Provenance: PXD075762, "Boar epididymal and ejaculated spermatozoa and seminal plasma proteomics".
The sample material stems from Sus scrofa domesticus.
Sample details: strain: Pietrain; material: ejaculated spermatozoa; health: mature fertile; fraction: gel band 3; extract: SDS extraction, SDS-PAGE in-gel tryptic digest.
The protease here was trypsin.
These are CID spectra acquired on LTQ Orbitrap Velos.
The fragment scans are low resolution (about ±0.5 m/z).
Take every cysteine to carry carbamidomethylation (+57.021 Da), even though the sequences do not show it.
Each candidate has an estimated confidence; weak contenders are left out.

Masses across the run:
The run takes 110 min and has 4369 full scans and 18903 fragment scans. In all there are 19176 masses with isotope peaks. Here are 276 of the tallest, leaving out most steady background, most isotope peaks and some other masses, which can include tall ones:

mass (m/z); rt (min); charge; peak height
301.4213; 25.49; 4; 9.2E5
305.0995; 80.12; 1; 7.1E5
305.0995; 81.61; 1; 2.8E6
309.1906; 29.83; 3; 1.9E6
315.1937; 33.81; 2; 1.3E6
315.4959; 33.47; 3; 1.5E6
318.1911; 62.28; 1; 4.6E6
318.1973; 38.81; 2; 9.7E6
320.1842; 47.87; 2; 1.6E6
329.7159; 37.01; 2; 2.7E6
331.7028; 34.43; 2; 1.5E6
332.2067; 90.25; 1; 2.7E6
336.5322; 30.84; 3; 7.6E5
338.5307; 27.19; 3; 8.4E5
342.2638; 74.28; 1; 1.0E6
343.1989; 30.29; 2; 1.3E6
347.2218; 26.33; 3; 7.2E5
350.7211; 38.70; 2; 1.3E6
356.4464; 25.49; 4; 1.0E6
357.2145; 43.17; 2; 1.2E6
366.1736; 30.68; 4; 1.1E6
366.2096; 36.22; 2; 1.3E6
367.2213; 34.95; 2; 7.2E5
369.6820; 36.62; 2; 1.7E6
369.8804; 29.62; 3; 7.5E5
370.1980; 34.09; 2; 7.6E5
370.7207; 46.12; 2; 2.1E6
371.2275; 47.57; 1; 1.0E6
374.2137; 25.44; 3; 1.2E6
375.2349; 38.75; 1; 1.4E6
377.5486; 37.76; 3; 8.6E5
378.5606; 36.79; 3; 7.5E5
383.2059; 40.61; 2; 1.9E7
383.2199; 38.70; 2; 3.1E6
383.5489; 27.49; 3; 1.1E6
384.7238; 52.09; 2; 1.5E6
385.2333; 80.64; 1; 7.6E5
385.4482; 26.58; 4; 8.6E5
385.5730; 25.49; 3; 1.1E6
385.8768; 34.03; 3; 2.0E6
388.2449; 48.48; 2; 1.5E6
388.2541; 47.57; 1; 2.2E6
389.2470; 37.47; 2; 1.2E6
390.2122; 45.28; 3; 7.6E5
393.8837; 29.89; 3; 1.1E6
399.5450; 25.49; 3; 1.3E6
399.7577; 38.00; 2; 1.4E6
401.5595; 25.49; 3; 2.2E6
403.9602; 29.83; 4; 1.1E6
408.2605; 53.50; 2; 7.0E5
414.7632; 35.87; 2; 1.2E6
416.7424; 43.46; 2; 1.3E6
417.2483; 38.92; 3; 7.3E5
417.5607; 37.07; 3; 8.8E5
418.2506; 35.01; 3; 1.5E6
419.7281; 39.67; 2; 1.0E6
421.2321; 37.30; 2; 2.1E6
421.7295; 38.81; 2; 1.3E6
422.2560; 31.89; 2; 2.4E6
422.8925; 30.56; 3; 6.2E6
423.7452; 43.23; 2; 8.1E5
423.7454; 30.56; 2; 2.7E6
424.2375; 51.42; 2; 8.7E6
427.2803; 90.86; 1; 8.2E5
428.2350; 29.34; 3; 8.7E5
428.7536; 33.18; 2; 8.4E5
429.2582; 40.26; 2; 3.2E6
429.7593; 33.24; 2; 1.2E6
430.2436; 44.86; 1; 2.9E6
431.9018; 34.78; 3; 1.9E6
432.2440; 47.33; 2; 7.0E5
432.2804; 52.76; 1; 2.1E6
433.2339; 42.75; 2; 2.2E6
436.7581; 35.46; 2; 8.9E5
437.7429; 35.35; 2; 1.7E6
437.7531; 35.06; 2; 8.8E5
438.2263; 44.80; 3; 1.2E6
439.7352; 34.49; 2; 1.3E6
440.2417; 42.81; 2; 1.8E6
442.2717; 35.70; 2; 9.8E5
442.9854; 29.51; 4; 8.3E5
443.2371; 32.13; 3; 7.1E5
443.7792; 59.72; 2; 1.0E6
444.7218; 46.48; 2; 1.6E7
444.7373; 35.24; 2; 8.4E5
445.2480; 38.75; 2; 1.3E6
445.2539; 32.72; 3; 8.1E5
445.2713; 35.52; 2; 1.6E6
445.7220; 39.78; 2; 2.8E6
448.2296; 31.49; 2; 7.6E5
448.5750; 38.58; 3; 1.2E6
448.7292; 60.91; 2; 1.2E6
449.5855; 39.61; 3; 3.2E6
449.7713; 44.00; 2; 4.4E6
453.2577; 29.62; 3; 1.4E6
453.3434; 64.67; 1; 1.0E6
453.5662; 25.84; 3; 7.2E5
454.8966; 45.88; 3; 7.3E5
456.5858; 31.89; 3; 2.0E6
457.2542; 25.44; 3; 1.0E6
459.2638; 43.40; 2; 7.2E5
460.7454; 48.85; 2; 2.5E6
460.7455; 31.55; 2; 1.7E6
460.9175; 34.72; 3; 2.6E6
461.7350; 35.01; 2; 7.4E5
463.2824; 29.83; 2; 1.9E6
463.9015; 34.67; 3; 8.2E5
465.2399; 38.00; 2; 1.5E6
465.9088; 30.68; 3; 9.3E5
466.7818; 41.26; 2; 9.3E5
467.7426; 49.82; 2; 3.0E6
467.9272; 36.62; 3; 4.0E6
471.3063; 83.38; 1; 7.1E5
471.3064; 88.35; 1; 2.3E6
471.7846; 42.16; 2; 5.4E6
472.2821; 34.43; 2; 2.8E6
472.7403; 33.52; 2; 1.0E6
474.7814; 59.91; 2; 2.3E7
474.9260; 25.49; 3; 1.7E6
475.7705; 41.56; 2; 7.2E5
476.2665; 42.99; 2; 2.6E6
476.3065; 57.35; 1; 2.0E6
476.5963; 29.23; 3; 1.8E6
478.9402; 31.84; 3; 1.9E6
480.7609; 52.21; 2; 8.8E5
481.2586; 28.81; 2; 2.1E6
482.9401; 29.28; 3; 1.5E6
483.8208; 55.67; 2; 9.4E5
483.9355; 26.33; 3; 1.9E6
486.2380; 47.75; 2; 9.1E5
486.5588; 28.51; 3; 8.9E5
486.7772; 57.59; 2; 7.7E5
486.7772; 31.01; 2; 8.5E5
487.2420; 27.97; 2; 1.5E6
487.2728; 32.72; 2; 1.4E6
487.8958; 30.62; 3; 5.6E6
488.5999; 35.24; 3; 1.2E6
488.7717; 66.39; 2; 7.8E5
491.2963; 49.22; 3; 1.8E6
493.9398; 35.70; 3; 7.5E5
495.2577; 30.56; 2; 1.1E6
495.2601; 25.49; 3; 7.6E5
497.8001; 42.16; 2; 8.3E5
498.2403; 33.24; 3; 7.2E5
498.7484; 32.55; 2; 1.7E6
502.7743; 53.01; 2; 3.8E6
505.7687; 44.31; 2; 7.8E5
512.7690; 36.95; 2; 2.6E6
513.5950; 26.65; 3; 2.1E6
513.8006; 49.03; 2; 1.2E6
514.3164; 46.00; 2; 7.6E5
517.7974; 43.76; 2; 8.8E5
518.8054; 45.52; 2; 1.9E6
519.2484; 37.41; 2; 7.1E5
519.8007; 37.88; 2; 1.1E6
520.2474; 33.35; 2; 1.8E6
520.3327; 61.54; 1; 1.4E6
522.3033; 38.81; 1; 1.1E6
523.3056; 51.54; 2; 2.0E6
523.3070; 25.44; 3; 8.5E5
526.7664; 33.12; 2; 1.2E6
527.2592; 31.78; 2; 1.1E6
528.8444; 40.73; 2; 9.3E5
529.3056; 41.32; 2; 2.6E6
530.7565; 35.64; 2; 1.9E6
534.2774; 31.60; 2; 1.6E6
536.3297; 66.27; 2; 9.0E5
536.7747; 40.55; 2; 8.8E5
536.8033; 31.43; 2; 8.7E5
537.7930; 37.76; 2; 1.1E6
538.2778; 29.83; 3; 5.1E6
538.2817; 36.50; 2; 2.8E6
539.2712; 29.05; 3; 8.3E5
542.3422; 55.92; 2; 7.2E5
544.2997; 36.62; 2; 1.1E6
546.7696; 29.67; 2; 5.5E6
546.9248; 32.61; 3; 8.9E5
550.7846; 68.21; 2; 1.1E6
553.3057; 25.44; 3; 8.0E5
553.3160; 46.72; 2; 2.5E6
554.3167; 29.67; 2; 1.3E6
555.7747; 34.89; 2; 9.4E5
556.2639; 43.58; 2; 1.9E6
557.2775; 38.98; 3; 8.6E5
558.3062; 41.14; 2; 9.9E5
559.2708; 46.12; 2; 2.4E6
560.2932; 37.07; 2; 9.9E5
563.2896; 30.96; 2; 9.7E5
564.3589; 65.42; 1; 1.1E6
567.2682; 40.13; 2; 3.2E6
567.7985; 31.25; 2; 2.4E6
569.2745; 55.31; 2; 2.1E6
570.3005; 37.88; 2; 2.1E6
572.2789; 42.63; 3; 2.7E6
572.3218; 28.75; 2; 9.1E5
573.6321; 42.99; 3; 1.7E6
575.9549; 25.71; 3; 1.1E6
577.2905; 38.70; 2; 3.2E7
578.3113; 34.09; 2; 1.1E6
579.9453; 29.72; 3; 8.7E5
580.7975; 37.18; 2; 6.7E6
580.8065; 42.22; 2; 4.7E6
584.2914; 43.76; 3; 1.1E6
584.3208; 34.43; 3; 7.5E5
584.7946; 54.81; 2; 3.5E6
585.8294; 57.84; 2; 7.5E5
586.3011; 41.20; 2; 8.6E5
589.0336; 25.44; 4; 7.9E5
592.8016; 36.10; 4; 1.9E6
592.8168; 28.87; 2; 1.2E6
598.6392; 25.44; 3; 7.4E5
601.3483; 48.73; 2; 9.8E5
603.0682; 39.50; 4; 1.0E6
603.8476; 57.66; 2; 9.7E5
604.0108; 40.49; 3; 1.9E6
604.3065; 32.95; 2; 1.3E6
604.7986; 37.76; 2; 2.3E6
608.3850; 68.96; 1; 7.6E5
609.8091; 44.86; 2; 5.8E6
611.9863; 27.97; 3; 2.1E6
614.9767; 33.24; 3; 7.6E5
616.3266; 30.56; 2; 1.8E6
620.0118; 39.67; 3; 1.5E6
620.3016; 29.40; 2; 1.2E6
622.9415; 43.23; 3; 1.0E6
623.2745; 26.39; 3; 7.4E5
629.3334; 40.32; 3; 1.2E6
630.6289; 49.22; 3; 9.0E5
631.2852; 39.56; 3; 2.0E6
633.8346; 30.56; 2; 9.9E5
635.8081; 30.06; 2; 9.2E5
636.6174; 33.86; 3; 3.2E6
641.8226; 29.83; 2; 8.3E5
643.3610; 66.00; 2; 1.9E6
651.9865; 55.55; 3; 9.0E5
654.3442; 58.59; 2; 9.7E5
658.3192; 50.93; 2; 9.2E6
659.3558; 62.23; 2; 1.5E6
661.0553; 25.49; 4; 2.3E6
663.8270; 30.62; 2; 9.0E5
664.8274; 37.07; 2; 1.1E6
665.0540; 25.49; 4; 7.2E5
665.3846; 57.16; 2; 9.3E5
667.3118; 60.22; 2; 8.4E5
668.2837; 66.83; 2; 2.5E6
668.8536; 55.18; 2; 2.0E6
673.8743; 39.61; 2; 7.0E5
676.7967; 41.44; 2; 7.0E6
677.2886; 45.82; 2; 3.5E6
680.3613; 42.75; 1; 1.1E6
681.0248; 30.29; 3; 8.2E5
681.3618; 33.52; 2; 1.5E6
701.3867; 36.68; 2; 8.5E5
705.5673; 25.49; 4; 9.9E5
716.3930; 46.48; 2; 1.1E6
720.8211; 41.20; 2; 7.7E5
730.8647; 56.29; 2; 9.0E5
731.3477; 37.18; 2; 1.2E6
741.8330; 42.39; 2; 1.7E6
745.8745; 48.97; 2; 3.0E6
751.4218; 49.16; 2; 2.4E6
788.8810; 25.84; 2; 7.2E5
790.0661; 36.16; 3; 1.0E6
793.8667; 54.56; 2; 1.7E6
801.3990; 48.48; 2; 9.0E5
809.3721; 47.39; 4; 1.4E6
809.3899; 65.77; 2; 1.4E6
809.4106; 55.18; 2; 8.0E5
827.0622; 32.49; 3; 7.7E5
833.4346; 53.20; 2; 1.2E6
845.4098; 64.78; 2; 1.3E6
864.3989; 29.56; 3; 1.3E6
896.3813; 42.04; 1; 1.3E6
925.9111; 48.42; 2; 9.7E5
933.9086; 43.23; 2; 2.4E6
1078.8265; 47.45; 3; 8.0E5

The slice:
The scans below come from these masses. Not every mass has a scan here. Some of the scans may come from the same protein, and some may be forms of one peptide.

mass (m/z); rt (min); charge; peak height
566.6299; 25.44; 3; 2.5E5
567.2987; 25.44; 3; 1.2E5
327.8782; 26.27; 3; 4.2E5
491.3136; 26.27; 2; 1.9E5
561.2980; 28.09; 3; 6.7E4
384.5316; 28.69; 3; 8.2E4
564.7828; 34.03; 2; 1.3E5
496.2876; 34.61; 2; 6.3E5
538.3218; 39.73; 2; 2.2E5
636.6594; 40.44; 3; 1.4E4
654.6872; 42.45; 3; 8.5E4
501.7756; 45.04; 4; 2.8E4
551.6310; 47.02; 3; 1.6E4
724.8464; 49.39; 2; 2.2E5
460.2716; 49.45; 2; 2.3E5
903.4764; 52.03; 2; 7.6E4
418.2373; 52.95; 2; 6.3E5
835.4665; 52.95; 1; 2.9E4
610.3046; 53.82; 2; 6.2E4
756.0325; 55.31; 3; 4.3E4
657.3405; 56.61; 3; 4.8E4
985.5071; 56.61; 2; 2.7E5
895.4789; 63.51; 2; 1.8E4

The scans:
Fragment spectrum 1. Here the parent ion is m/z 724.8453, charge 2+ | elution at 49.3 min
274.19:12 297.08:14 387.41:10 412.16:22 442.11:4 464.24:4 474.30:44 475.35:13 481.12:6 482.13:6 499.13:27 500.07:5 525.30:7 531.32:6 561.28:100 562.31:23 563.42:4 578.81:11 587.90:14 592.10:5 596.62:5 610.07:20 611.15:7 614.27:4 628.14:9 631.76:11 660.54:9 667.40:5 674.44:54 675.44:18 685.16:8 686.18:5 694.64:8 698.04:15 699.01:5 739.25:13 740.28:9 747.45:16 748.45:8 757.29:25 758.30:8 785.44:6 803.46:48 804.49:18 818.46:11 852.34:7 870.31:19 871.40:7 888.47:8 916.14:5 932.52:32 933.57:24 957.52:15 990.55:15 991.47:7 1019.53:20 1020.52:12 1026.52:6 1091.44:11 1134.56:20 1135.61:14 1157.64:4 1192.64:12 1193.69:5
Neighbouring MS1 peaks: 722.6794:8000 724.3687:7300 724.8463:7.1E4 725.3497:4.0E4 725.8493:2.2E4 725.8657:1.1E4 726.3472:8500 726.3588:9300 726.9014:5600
Top candidate: EGQDSEELSSLVR
Reliability: very strong, 99%
Alternative assignments: none close
Explained peaks: {"561.28": "y5", "674.44": "y6", "803.46": "y7", "474.30": "y4", "932.52": "y8", "499.13": "b5-H2O", "757.29": "b7-H2O", "933.57": "y8 M+1", "562.31": "y5 M+1", "412.16": "b4-H2O", "1019.53": "y9", "1134.56": "y10", "870.31": "b8-H2O", "804.49": "y7 M+1", "675.44": "y6 M+1", "297.08": "b3-H2O", "1135.61": "y10 M+1", "475.35": "y4 M+1", "1020.52": "y9 M+1", "274.19": "y2", "631.76": "y11++", "387.41": "y3", "628.14": "b6-H2O", "660.54": "y12++", "888.47": "b8", "785.44": "y7-H2O", "1157.64": "b11-H2O"}

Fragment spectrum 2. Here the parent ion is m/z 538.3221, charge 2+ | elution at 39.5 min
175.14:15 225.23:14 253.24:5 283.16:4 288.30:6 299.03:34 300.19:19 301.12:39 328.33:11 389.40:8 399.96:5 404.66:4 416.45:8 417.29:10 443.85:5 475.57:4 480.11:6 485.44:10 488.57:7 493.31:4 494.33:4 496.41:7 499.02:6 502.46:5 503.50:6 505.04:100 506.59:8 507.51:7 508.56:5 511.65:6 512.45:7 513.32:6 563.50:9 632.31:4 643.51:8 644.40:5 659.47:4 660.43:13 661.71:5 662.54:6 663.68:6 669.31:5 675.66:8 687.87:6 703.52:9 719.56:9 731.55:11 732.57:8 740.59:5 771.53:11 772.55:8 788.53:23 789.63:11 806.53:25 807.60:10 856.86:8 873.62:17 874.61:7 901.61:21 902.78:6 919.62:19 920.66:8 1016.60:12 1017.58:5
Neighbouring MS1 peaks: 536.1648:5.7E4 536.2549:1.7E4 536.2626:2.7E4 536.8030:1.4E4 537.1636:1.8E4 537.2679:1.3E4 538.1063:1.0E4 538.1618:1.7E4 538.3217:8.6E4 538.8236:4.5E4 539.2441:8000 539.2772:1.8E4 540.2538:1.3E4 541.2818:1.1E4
Top candidate: RLSGVFAGIR
Reliability: very strong, 99%
Alternative assignments: none close
Explained peaks: {"806.53": "y8", "788.53": "b8", "901.61": "b9", "919.62": "y9", "873.62": "a9", "175.14": "y1", "660.43": "b6", "789.63": "b8 M+1", "328.33": "y3-NH3", "731.55": "b7", "771.53": "b8-NH3", "807.60": "y8 M+1", "485.44": "a5", "719.56": "y7", "703.52": "a7", "563.50": "y5", "920.66": "y9 M+1", "643.51": "b6-NH3", "416.45": "y4", "496.41": "b5-NH3", "662.54": "y6", "902.78": "b9 M+1", "288.30": "y2", "253.24": "b2-NH3"}

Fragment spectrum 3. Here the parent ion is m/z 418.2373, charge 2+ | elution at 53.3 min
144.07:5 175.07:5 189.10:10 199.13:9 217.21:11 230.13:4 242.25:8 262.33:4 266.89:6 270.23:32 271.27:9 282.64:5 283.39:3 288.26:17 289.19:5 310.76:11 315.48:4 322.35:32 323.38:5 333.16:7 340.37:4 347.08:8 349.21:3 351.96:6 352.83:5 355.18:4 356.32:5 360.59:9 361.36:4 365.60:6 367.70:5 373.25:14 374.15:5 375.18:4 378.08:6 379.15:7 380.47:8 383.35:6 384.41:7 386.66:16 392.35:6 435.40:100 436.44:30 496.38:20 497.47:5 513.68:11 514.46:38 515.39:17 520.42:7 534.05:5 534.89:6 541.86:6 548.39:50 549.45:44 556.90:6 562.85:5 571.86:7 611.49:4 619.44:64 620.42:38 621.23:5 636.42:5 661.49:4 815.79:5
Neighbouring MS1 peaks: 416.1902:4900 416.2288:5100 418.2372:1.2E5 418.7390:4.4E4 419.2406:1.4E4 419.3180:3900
Top candidate: DTALLFR
Reliability: very strong, 99%
Alternative assignments: none close
Explained peaks: {"435.40": "y3", "619.44": "y5", "548.39": "y4", "514.46": "b5", "322.35": "y2", "270.23": "b3-H2O", "436.44": "y3 M+1", "496.38": "b5-H2O", "288.26": "b3", "515.39": "b5 M+1", "373.25": "a4", "217.21": "b2", "189.10": "a2", "199.13": "b2-H2O", "383.35": "b4-H2O", "497.47": "b5-H2O M+1", "661.49": "b6"}

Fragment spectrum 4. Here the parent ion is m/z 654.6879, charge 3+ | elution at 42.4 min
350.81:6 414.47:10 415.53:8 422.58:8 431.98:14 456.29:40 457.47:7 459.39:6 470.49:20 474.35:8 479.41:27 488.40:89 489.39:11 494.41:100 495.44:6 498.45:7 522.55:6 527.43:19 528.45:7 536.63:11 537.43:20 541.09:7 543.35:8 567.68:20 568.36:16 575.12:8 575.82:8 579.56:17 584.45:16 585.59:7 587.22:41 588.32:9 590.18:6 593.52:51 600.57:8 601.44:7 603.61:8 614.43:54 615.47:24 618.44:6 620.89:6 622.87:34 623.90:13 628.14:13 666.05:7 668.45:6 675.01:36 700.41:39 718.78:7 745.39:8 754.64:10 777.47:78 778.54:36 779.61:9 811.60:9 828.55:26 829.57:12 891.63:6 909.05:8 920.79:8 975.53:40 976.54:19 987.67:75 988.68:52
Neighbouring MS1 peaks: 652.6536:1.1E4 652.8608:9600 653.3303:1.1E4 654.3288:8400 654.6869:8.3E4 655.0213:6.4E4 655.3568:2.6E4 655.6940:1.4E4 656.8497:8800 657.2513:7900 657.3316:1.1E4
Top candidate: RSSQGAIQM[+15.9949]PLYSAPIVK
Reliability: very strong, 99%
Alternative assignments: none close
Explained peaks: {"494.41": "y9++", "488.40": "b9++", "777.47": "y7", "987.67": "y9", "614.43": "y6", "988.68": "y9 M+1", "593.52": "b11++", "587.22": "b6", "456.29": "y4", "975.53": "b9", "700.41": "b7", "675.01": "b12++", "778.54": "y7 M+1", "479.41": "b9-H2O++", "828.55": "b8", "615.47": "y6 M+1", "976.54": "b9 M+1", "527.43": "y5", "584.45": "b11-H2O++", "829.57": "b8 M+1", "588.32": "b6 M+1", "457.47": "y4 M+1", "528.45": "y5 M+1", "459.39": "b4", "350.81": "b7++"}

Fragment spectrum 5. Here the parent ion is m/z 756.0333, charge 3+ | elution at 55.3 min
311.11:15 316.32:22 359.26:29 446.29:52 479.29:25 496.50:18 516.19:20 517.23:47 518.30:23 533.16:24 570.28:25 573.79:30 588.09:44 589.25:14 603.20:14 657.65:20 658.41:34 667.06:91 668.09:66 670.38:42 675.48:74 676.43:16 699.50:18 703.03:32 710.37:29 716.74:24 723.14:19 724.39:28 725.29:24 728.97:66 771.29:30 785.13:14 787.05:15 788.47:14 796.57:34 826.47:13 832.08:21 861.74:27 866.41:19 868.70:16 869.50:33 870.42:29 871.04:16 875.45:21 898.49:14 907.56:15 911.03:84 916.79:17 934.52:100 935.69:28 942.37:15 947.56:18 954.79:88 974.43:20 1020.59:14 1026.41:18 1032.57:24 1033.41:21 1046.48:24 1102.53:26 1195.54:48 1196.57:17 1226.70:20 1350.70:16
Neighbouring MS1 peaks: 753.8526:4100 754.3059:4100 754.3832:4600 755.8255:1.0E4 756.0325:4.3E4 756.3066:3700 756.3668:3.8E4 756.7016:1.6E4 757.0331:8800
Top candidate: VPDGIM[+15.9949]AAYPATM[+15.9949]LQSAASPSR
Reliability: strong, 90%
Alternative assignments: none close
Explained peaks: {"934.52": "b9", "667.06": "y13++", "954.79": "b19++", "911.03": "b18++", "675.48": "y7", "446.29": "y4", "517.23": "y5", "588.09": "y6", "796.57": "b15++", "771.29": "b8", "359.26": "y3", "935.69": "b9 M+1", "1102.53": "b11", "570.28": "y6-H2O", "1046.48": "b21++ or y10-NH3", "875.45": "b17++", "866.41": "b17-H2O++", "676.43": "y7 M+1", "1350.70": "b13", "589.25": "y6 M+1", "898.49": "y9-H2O"}

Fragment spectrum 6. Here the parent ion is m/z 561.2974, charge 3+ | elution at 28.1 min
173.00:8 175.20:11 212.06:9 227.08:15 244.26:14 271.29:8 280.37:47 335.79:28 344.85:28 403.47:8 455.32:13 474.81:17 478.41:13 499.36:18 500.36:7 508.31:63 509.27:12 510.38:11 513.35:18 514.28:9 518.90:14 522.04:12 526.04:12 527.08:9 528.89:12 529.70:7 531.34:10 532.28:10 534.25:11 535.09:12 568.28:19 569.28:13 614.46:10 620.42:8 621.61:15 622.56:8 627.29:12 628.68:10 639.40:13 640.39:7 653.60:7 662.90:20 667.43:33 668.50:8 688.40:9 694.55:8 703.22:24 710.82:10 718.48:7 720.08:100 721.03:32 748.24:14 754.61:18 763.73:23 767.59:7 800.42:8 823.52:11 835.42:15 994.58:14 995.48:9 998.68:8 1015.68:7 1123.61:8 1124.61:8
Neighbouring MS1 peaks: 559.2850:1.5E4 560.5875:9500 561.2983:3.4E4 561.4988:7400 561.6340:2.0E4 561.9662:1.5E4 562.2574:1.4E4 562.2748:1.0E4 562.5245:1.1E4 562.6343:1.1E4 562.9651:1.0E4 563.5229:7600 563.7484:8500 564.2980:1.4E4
Top candidate: SRPNLVPTEEPMRR
Reliability: very strong, 99%
Alternative assignments: none close
Explained peaks: {"720.08": "y12++", "508.31": "y8++", "280.37": "y4++", "667.43": "b6", "344.85": "y5++", "568.28": "b5", "754.61": "b13++", "994.58": "b9", "244.26": "b2", "455.32": "b4", "639.40": "a6", "175.20": "y1", "614.46": "y10++", "688.40": "y5", "995.48": "b9 M+1", "668.50": "b6 M+1", "800.42": "y6-NH3", "1123.61": "b10", "1015.68": "y8"}

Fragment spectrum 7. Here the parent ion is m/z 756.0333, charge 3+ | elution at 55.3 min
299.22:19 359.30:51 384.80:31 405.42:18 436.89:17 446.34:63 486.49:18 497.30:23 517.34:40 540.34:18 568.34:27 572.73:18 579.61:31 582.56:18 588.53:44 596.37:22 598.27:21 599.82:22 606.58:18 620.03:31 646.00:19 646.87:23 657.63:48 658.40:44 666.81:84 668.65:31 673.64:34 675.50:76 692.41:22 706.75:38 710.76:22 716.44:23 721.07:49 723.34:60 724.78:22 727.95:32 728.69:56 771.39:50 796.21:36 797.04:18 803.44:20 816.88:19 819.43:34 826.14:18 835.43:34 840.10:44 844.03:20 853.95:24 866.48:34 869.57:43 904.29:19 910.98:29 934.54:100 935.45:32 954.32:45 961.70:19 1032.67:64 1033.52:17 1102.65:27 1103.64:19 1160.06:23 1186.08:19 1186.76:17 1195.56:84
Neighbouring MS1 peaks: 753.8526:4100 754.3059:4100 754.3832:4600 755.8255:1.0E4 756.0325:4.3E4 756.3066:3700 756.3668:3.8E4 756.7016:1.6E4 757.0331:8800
The same precursor as scan 5 and at about the same time. The peaks in common include that scan's b9, b11, b18++, y3, y4, y5, y6 and y7.
Top candidate: VPDGIM[+15.9949]AAYPATM[+15.9949]LQSAASPSR
Reliability: strong, 90%
Alternative assignments: none close
Explained peaks: {"934.54": "b9", "666.81": "y13++ or b13-H2O++", "675.50": "y7", "446.34": "y4", "359.30": "y3", "771.39": "b8", "588.53": "y6", "840.10": "b16++", "517.34": "y5", "819.43": "y16++", "866.48": "b17-H2O++", "935.45": "b9 M+1", "910.98": "b18++", "1102.65": "b11", "803.44": "y8", "1103.64": "b11 M+1"}

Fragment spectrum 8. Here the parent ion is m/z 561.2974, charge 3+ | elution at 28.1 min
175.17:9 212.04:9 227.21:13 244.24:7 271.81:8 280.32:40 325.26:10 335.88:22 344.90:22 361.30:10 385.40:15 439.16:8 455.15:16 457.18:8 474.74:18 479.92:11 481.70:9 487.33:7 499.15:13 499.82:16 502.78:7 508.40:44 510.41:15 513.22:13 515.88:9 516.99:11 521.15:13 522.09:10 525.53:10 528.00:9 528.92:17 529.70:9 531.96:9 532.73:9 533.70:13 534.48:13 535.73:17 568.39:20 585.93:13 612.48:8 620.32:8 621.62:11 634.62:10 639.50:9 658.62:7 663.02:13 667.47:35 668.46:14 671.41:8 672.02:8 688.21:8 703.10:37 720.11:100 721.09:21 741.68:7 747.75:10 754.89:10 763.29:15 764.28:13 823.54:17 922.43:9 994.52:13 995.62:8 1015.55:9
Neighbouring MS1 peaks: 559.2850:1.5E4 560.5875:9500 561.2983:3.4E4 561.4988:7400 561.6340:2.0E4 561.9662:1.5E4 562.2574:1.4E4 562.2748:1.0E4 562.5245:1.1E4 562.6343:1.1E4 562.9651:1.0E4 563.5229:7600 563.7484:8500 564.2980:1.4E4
The same precursor as scan 6 and at about the same time. The peaks in common include scan 6's b9, y1, y4++, y5, y5++, y8, y8++ and y12++.
Top candidate: SRPNLVPTEEPMRR
Reliability: very strong, 99%
Alternative assignments: none close
Explained peaks: {"720.11": "y12++", "508.40": "y8++", "280.32": "y4++", "667.47": "b6", "344.90": "y5++", "568.39": "b5", "455.15": "b4", "668.46": "b6 M+1", "994.52": "b9", "1015.55": "y8", "175.17": "y1", "671.41": "y11++ or y5-NH3", "995.62": "b9 M+1", "688.21": "y5", "244.24": "b2"}

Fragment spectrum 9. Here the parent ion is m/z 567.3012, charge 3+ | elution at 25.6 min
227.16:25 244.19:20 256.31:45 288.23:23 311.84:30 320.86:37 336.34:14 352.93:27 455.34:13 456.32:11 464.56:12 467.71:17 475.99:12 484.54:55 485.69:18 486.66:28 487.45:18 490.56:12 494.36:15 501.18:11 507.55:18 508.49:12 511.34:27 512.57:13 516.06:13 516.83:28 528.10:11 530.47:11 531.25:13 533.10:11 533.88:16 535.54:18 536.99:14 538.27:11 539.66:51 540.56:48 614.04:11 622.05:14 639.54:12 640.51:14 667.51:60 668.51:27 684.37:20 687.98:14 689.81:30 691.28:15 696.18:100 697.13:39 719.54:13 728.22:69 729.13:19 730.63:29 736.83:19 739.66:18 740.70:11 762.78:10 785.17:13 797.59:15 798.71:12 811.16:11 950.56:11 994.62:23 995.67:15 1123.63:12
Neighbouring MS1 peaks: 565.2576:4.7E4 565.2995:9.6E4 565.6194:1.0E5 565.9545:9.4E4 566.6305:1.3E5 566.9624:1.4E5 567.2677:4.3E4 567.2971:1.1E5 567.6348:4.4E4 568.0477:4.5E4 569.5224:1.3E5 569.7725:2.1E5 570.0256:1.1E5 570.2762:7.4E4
Top candidate: SRPNLVPTEEPM[+15.9949]RR as its M+2 isotope
Reliability: strong, 90%
Alternative assignments: SRPNLVPTEEP[+15.9949]MRR as its M+2 isotope, very weak, 5%
Positional isomers that this scan does not fully resolve.
Explained peaks (first sequence): {"728.22": "y12++", "667.51": "b6", "352.93": "y5++", "668.51": "b6 M+1", "227.16": "b2-NH3", "288.23": "y4++", "994.62": "b9", "244.19": "b2", "684.37": "b12++", "467.71": "y7++", "995.67": "b9 M+1", "455.34": "b4", "1123.63": "b10", "762.78": "b13++"}

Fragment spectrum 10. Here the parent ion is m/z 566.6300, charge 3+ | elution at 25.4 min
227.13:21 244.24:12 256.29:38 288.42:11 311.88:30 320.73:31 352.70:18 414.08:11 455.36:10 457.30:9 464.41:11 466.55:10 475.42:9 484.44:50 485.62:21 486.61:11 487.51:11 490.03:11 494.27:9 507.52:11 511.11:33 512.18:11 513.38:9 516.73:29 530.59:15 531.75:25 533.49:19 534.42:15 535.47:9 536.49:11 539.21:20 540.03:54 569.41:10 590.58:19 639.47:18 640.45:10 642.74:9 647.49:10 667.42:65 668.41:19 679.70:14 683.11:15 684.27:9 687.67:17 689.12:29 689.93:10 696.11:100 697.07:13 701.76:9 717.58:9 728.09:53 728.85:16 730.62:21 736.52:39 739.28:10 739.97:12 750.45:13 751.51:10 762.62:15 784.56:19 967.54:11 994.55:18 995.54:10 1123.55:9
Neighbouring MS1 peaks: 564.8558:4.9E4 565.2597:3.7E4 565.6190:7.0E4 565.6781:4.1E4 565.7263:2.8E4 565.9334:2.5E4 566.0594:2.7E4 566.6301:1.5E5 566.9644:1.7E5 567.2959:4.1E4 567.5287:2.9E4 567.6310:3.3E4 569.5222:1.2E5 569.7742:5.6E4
Relative to scan 6, the neutral mass is about 16.00 Da heavier. Shared peaks include that scan's b2, b4, b6, b9 and b10. Shifted by that mass, divided by the ion's charge: scan 6's b13++ to 762.62, y5++ to 352.70, y8++ to 516.73, y12++ to 728.09.
Top candidate: SRPNLVPTEEPM[+15.9949]RR
Reliability: very strong, 99%
Alternative assignments: none close
Explained peaks: {"667.42": "b6", "728.09": "y12++", "516.73": "y8++", "227.13": "b2-NH3", "668.41": "b6 M+1", "352.70": "y5++", "994.55": "b9", "762.62": "b13++", "679.70": "y11++", "244.24": "b2", "455.36": "b4", "995.54": "b9 M+1", "1123.55": "b10"}

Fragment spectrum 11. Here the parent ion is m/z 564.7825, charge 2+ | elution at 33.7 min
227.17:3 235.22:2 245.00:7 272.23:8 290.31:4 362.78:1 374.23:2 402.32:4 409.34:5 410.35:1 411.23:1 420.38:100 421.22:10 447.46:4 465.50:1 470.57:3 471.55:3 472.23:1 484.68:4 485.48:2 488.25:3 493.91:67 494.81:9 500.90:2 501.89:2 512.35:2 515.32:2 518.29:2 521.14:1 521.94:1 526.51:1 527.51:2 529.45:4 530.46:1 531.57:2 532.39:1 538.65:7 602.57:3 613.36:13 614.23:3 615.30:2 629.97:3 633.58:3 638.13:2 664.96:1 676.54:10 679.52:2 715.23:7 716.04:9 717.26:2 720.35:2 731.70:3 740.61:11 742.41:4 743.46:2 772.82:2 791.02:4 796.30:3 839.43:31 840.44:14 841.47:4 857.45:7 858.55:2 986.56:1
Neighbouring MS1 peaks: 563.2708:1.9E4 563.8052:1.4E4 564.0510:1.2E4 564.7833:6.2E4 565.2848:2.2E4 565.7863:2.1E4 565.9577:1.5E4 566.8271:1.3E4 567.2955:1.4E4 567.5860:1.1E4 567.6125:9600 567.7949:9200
Top candidate: AAFPEGFHPR
Reliability: very strong, 99%
Alternative assignments: none close
Explained peaks: {"420.38": "y7++", "493.91": "y8++", "839.43": "y7", "840.44": "y7 M+1", "613.36": "y5", "857.45": "b8", "409.34": "y3", "742.41": "y6", "529.45": "y9++", "290.31": "b3", "488.25": "a5", "614.23": "y5 M+1", "858.55": "b8 M+1", "743.46": "y6 M+1", "410.35": "y3 M+1"}

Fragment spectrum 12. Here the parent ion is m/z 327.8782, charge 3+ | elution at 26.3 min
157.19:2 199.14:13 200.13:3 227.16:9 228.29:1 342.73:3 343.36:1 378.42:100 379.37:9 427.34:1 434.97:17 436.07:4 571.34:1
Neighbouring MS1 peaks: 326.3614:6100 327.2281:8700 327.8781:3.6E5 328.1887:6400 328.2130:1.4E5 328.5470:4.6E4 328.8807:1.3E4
Top candidate: LLAINRPGK
Reliability: very strong, 99%
Alternative assignments: none close
Explained peaks: {"378.42": "y7++", "434.97": "y8++", "199.14": "a2", "227.16": "b2", "342.73": "y6++", "571.34": "y5"}

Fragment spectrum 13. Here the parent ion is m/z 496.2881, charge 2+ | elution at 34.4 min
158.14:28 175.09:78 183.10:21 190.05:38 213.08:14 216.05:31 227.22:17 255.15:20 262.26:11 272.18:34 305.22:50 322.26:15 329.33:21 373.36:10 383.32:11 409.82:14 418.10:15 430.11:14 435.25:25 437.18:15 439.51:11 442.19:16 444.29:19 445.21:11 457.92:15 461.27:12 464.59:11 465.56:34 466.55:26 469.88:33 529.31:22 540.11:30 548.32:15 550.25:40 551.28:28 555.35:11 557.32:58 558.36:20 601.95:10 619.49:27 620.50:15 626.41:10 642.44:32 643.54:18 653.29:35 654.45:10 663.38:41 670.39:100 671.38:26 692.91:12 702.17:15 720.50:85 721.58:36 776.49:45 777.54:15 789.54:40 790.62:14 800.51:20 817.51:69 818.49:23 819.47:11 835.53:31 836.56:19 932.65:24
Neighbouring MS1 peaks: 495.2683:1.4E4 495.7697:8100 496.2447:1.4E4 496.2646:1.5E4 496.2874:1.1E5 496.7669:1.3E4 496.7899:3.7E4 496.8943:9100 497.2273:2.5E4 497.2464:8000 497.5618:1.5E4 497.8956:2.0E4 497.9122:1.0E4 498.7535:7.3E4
Relative to scan 3, this peptide measures about 156.10 Da heavier. Recurring here: scan 3's y2, y3, y4 and y5. Moved by the same mass: scan 3's b2 to 373.36 (b3 here), b3 to 444.29 (b4 here), b5 to 670.39 (b6 here), b6 to 817.51 (b7 here).
Top candidate: RDTALLFR
Reliability: very strong, 99%
Alternative assignments: none close
Explained peaks: {"670.39": "b6", "720.50": "y6", "175.09": "y1", "817.51": "b7", "557.32": "b5", "721.58": "y6 M+1", "272.18": "b2", "835.53": "y7", "158.14": "y1-NH3", "619.49": "y5", "671.38": "b6 M+1", "435.25": "y3", "529.31": "a5", "558.36": "b5 M+1", "255.15": "b2-NH3", "800.51": "b7-NH3", "836.56": "y7 M+1", "444.29": "b4", "548.32": "y4", "322.26": "y2", "620.50": "y5 M+1", "373.36": "b3"}

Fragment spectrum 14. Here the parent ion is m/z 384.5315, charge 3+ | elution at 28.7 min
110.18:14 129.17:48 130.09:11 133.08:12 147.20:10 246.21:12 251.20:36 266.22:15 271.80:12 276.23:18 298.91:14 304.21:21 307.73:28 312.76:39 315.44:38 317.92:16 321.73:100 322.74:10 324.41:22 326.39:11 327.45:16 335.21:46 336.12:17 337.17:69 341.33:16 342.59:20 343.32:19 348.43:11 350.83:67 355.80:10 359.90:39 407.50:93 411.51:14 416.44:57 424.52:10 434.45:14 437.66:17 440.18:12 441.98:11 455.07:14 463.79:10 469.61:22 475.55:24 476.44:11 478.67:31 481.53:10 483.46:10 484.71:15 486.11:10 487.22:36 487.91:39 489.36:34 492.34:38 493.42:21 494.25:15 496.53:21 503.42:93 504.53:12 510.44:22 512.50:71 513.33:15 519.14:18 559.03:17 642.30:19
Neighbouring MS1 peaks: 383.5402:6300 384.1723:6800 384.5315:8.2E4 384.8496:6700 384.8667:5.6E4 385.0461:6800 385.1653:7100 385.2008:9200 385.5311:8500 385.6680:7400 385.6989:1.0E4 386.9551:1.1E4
Top candidate: CCLAHLLHK
Reliability: very strong, 99%
Alternative assignments: none close
Explained peaks: {"321.73": "b5++", "503.42": "b8++", "416.44": "y7++", "129.17": "y1-H2O", "359.90": "y6++", "510.44": "y4", "324.41": "y5++", "496.53": "y8++", "642.30": "b5", "110.18": "H immonium", "133.08": "a1", "147.20": "y1"}

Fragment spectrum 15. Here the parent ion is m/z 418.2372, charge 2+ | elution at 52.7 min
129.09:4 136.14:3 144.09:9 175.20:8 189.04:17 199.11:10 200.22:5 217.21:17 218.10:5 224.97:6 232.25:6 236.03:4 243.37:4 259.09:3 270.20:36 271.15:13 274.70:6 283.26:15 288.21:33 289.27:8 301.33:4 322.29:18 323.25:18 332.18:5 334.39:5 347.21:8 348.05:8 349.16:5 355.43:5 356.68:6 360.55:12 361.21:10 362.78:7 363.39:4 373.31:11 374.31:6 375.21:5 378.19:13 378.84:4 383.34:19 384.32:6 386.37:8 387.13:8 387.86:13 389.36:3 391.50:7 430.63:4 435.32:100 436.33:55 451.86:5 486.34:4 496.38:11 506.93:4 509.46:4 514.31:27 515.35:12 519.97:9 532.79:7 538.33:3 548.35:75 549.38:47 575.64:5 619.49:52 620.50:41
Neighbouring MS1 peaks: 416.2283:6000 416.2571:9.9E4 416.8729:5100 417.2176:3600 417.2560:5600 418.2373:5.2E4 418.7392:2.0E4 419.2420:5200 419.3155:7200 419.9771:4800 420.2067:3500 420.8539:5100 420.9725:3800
The same precursor as scan 3. The peaks in common include scan 3's b2, b3, b5, y2, y3, y4 and y5.
Top candidate: DTALLFR
Reliability: very strong, 99%
Alternative assignments: none close
Explained peaks: {"435.32": "y3", "548.35": "y4", "619.49": "y5", "270.20": "b3-H2O", "288.21": "b3", "514.31": "b5", "383.34": "b4-H2O", "322.29": "y2", "217.21": "b2", "515.35": "b5 M+1", "373.31": "a4", "496.38": "b5-H2O", "199.11": "b2-H2O", "175.20": "y1", "384.32": "b4-H2O M+1", "486.34": "a5"}

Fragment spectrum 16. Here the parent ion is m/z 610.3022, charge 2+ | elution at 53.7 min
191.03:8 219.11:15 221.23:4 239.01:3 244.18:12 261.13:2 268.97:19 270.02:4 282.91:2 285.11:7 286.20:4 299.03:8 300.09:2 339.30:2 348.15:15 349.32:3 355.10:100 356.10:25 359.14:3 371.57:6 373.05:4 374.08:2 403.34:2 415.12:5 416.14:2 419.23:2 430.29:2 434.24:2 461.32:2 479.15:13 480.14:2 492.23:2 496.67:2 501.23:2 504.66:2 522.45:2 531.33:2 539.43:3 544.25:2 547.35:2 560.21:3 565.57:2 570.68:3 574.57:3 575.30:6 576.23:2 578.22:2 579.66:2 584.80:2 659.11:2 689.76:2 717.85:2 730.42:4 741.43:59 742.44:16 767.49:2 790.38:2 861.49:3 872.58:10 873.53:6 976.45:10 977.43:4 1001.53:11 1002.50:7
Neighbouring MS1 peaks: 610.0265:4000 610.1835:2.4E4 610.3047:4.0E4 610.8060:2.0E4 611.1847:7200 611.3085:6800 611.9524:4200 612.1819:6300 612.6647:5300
Top candidate: AFEMPLTADPK
Reliability: very strong, 99%
Alternative assignments: none close
Explained peaks: {"741.43": "y7", "742.44": "y7 M+1", "348.15": "b3", "219.11": "b2", "479.15": "b4", "244.18": "y2", "1001.53": "y9", "976.45": "b9", "872.58": "y8", "191.03": "a2", "1002.50": "y9 M+1", "873.53": "y8 M+1", "977.43": "b9 M+1", "861.49": "b8", "359.14": "y3", "480.14": "b4 M+1", "790.38": "b7", "531.33": "y5", "430.29": "y4"}

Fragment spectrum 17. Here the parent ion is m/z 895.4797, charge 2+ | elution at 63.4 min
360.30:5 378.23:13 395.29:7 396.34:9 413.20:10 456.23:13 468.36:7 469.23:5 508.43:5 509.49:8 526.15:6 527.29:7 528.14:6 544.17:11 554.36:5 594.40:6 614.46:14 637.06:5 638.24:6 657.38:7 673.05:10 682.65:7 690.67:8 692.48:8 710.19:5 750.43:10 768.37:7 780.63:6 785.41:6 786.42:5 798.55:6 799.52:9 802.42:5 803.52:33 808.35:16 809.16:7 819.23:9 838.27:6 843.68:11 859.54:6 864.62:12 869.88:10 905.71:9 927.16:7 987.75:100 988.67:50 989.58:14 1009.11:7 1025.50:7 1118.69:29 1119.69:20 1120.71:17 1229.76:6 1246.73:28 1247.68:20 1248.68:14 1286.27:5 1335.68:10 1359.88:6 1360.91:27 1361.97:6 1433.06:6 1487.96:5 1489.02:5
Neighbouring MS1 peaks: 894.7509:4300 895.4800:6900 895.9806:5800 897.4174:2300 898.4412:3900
Against scan 4, this peptide measures about 172.10 Da lighter. Recurring here: that scan's y4, y6 and y9. Shifted by that mass: scan 4's b9 to 803.52 (b8 here).
Top candidate: SSQGAIQMPLYSAPIVK
Reliability: very strong, 99%
Alternative assignments: none close
Explained peaks: {"987.75": "y9", "988.67": "y9 M+1", "803.52": "b8", "1118.69": "y10", "1246.73": "y11", "1119.69": "y10 M+1", "1247.68": "y11 M+1", "614.46": "y6", "456.23": "y4", "544.17": "b6", "413.20": "b5-H2O", "799.52": "y15-H2O++", "509.49": "y5-H2O", "1359.88": "y12", "785.41": "b8-H2O", "526.15": "b6-H2O", "1229.76": "y11-NH3", "1487.96": "y14", "1489.02": "y14 M+1", "360.30": "b4"}

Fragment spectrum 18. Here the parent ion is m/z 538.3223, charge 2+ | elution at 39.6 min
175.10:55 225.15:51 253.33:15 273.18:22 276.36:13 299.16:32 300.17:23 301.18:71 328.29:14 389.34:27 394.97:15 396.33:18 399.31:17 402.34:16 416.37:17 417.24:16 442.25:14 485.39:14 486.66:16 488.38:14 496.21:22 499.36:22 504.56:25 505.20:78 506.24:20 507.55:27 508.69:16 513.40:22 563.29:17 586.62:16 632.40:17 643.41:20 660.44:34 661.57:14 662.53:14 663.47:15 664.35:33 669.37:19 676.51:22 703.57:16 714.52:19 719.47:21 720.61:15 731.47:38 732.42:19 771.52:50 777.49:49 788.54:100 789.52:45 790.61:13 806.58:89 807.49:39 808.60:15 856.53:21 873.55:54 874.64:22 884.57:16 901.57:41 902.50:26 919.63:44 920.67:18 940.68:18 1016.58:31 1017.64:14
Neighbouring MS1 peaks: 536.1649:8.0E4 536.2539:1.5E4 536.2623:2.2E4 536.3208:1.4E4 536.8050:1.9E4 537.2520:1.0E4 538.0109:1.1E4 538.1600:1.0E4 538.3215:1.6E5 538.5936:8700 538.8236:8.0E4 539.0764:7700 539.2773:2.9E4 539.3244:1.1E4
The same precursor as scan 2 and at about the same time. The peaks in common include that scan's b9, y1, y4, y5, y6, y7, y8 and y9.
Top candidate: RLSGVFAGIR
Reliability: very strong, 99%
Alternative assignments: none close
Explained peaks: {"788.54": "b8", "806.58": "y8", "175.10": "y1", "789.52": "b8 M+1", "919.63": "y9", "901.57": "b9", "807.49": "y8 M+1", "731.47": "b7", "660.44": "b6", "902.50": "b9 M+1", "513.40": "b5", "719.47": "y7", "643.41": "b6-NH3", "732.42": "b7 M+1", "714.52": "b7-NH3", "396.33": "b4-H2O", "920.67": "y9 M+1", "416.37": "y4", "632.40": "a6", "399.31": "y4-NH3", "563.29": "y5", "884.57": "b9-NH3", "394.97": "b8++ or y8-H2O++", "485.39": "a5", "328.29": "y3-NH3", "662.53": "y6", "661.57": "b6 M+1"}

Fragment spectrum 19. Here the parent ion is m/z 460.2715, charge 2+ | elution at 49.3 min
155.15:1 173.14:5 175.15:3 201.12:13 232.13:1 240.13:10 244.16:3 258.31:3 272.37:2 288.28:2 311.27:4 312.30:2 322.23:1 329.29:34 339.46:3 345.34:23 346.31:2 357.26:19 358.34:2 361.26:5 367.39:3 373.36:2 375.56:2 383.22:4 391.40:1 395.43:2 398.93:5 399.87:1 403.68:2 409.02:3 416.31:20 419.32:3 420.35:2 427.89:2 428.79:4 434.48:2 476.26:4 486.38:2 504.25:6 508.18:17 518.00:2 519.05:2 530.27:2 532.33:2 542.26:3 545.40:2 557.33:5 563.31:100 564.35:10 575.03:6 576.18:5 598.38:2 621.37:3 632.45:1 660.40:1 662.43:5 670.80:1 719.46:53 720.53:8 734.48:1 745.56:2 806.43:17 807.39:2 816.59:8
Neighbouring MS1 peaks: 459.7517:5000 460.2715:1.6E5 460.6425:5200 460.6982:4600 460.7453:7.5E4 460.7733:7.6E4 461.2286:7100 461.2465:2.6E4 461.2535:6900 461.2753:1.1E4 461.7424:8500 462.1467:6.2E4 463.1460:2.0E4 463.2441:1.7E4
Compared with scan 2, this peptide measures about 156.10 Da lighter. The peaks in common include scan 2's y1, y4, y5, y6, y7 and y8. Moved by the same mass: that scan's b6 to 504.25 (b5 here), b9 to 745.56 (b8 here).
Top candidate: LSGVFAGIR
Reliability: very strong, 99%
Alternative assignments: none close
Explained peaks: {"563.31": "y5", "719.46": "y7", "345.34": "y3", "416.31": "y4", "357.26": "b4", "806.43": "y8", "201.12": "b2", "240.13": "b3-H2O", "564.35": "y5 M+1", "720.53": "y7 M+1", "504.25": "b5", "173.14": "a2", "662.43": "y6", "557.33": "b6-H2O", "476.26": "a5", "175.15": "y1", "745.56": "b8", "807.39": "y8 M+1", "486.38": "b5-H2O", "358.34": "b4 M+1"}

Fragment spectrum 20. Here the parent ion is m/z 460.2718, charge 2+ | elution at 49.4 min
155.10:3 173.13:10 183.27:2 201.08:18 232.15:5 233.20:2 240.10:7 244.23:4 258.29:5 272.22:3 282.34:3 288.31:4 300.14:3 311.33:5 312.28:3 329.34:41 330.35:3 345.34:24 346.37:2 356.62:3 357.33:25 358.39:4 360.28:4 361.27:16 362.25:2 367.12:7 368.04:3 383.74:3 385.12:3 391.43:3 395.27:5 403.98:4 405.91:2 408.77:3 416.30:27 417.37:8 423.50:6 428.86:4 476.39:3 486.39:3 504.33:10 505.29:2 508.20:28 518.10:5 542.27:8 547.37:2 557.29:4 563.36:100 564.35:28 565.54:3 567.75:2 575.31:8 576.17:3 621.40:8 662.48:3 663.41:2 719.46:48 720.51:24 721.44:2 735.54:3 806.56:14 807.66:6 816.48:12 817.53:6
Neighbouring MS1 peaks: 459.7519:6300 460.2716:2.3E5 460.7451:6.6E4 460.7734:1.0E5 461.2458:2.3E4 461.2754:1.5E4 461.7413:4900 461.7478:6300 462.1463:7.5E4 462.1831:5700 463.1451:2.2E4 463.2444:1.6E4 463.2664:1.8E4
The same precursor as scan 19 and at about the same time. Shared peaks include scan 19's b4, b5, y3, y4, y5, y6, y7 and y8.
Top candidate: LSGVFAGIR
Reliability: very strong, 99%
Alternative assignments: none close
Explained peaks: {"563.36": "y5", "719.46": "y7", "564.35": "y5 M+1", "416.30": "y4", "357.33": "b4", "720.51": "y7 M+1", "345.34": "y3", "201.08": "b2", "806.56": "y8", "504.33": "b5", "173.13": "a2", "575.31": "b6", "417.37": "y4 M+1", "240.10": "b3-H2O", "807.66": "y8 M+1", "258.29": "b3", "557.29": "b6-H2O", "358.39": "b4 M+1", "288.31": "y2", "486.39": "b5-H2O", "576.17": "b6 M+1", "662.48": "y6", "505.29": "b5 M+1", "547.37": "a6"}

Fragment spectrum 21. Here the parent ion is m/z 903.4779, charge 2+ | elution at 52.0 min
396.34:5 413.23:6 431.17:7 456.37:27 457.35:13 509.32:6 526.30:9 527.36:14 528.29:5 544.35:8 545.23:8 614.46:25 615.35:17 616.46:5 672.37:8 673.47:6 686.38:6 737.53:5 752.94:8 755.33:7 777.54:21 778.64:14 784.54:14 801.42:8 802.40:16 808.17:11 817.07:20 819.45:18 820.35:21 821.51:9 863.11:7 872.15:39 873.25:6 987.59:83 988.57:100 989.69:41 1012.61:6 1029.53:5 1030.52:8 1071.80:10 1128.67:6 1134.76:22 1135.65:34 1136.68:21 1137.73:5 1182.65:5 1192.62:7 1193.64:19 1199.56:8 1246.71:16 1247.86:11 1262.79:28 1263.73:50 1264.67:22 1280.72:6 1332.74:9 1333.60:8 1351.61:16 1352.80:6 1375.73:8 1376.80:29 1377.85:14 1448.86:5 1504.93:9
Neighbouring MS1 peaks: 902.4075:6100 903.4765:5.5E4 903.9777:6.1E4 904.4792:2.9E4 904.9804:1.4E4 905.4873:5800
Compared with scan 17, the neutral mass is about 16.00 Da heavier. The peaks in common include scan 17's b6, y4, y6 and y9. Moved by the same mass: that scan's b8 to 819.45, y10 to 1134.76, y11 to 1262.79, y12 to 1375.73.
Top candidate: SSQGAIQM[+15.9949]PLYSAPIVK
Reliability: very strong, 99%
Alternative assignments: none close
Explained peaks: {"987.59": "y9", "1262.79": "y11", "456.37": "y4", "614.46": "y6", "1134.76": "y10", "777.54": "y7", "819.45": "b8", "802.40": "b8-NH3", "527.36": "b6-NH3 or y5", "778.64": "y7 M+1", "1332.74": "b13-H2O", "526.30": "b6-H2O", "544.35": "b6", "1333.60": "b13-H2O M+1", "1375.73": "y12", "801.42": "b8-H2O", "672.37": "b7", "1192.62": "b11", "431.17": "b5", "413.23": "b5-H2O", "509.32": "y5-H2O", "1012.61": "b10-NH3", "1029.53": "b10"}

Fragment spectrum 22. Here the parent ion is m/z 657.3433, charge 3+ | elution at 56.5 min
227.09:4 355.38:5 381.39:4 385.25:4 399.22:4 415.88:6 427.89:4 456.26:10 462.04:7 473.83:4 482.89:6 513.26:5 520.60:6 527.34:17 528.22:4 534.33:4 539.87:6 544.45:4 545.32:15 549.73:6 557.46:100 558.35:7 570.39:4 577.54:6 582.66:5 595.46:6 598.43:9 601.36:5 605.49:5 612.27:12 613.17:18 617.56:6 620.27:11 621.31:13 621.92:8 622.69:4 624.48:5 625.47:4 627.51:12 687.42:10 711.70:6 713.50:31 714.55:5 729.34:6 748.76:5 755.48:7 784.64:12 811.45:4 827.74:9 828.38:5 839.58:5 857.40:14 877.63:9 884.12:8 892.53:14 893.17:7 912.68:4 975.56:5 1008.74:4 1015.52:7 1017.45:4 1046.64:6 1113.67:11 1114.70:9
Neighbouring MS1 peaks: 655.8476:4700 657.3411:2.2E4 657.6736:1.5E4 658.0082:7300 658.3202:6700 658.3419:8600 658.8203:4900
Top candidate: SVSEAALAQPEGPLGTDSLK
Reliability: strong, 90%
Alternative assignments: none close
Explained peaks: {"557.46": "y11++", "713.50": "y14++", "527.34": "b6-H2O", "545.32": "b6", "857.40": "b9", "892.53": "y18++", "621.31": "y12++", "612.27": "y12-H2O++", "784.64": "y16++", "620.27": "y6", "1113.67": "y11", "456.26": "b5-H2O", "1114.70": "y11 M+1", "729.34": "b8", "528.22": "b6-H2O M+1"}

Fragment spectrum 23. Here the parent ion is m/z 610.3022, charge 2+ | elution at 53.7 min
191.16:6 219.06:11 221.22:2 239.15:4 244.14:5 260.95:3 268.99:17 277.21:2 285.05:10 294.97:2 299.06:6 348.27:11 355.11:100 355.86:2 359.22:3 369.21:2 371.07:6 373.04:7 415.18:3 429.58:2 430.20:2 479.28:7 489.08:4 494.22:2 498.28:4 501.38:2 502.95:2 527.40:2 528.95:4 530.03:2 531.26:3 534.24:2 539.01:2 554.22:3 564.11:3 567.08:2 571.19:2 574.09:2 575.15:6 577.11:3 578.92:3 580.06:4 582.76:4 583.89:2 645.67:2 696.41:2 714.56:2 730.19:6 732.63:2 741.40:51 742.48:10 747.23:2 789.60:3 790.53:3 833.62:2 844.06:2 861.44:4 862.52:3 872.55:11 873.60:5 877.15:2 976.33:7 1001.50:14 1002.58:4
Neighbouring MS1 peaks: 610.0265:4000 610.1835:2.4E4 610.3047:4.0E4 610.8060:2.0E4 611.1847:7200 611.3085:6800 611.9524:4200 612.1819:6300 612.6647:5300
The same precursor as scan 16 and at about the same time. The peaks in common include scan 16's b9, y2, y3, y4, y5, y7, y8 and y9.
Top candidate: AFEMPLTADPK
Reliability: very strong, 99%
Alternative assignments: none close
Explained peaks: {"741.40": "y7", "1001.50": "y9", "348.27": "b3", "872.55": "y8", "219.06": "b2", "742.48": "y7 M+1", "976.33": "b9", "479.28": "b4", "191.16": "a2", "873.60": "y8 M+1", "244.14": "y2", "1002.58": "y9 M+1", "861.44": "b8", "531.26": "y5", "359.22": "y3", "501.38": "y9++", "430.20": "y4"}

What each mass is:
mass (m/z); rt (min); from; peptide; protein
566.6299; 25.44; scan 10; SRPNLVPTEEPM[+15.9949]RR; LIPE
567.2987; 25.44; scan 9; SRPNLVPTEEPM[+15.9949]RR as its M+2 isotope (site uncertain); LIPE
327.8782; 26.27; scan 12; LLAINRPGK; LIPE
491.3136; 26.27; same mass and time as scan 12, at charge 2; LLAINRPGK; LIPE
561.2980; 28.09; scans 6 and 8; SRPNLVPTEEPMRR; LIPE
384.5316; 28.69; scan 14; CCLAHLLHK; LIPE
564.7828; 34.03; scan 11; AAFPEGFHPR; LIPE
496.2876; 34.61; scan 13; RDTALLFR; LIPE
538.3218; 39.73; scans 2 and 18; RLSGVFAGIR; LIPE
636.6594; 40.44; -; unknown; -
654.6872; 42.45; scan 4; RSSQGAIQM[+15.9949]PLYSAPIVK; LIPE
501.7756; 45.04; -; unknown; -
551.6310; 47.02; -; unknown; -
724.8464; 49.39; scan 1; EGQDSEELSSLVR; LIPE
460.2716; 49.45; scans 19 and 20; LSGVFAGIR; LIPE
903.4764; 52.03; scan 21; SSQGAIQM[+15.9949]PLYSAPIVK; LIPE
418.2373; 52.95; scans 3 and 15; DTALLFR; LIPE
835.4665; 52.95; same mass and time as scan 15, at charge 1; DTALLFR; LIPE
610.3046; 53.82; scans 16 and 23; AFEMPLTADPK; LIPE
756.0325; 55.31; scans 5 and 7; VPDGIM[+15.9949]AAYPATM[+15.9949]LQSAASPSR; LIPE
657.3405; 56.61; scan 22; SVSEAALAQPEGPLGTDSLK; LIPE
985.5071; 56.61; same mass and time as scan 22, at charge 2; SVSEAALAQPEGPLGTDSLK; LIPE
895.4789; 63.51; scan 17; SSQGAIQMPLYSAPIVK; LIPE

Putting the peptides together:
- Scans 1, 2, 3, 4, 5, 6, 7, 8, 9, 10, 11, 12, 13, 14, 15, 16, 17, 18, 19, 20, 21, 22 and 23: 14 peptides of Hormone-sensitive lipase (LIPE, Q68J42). These scans cover residues 32-41, 81-89, 131-139, 273-283, 311-323, 444-465, 510-517, 538-571 and 636-663 of its 764 residues.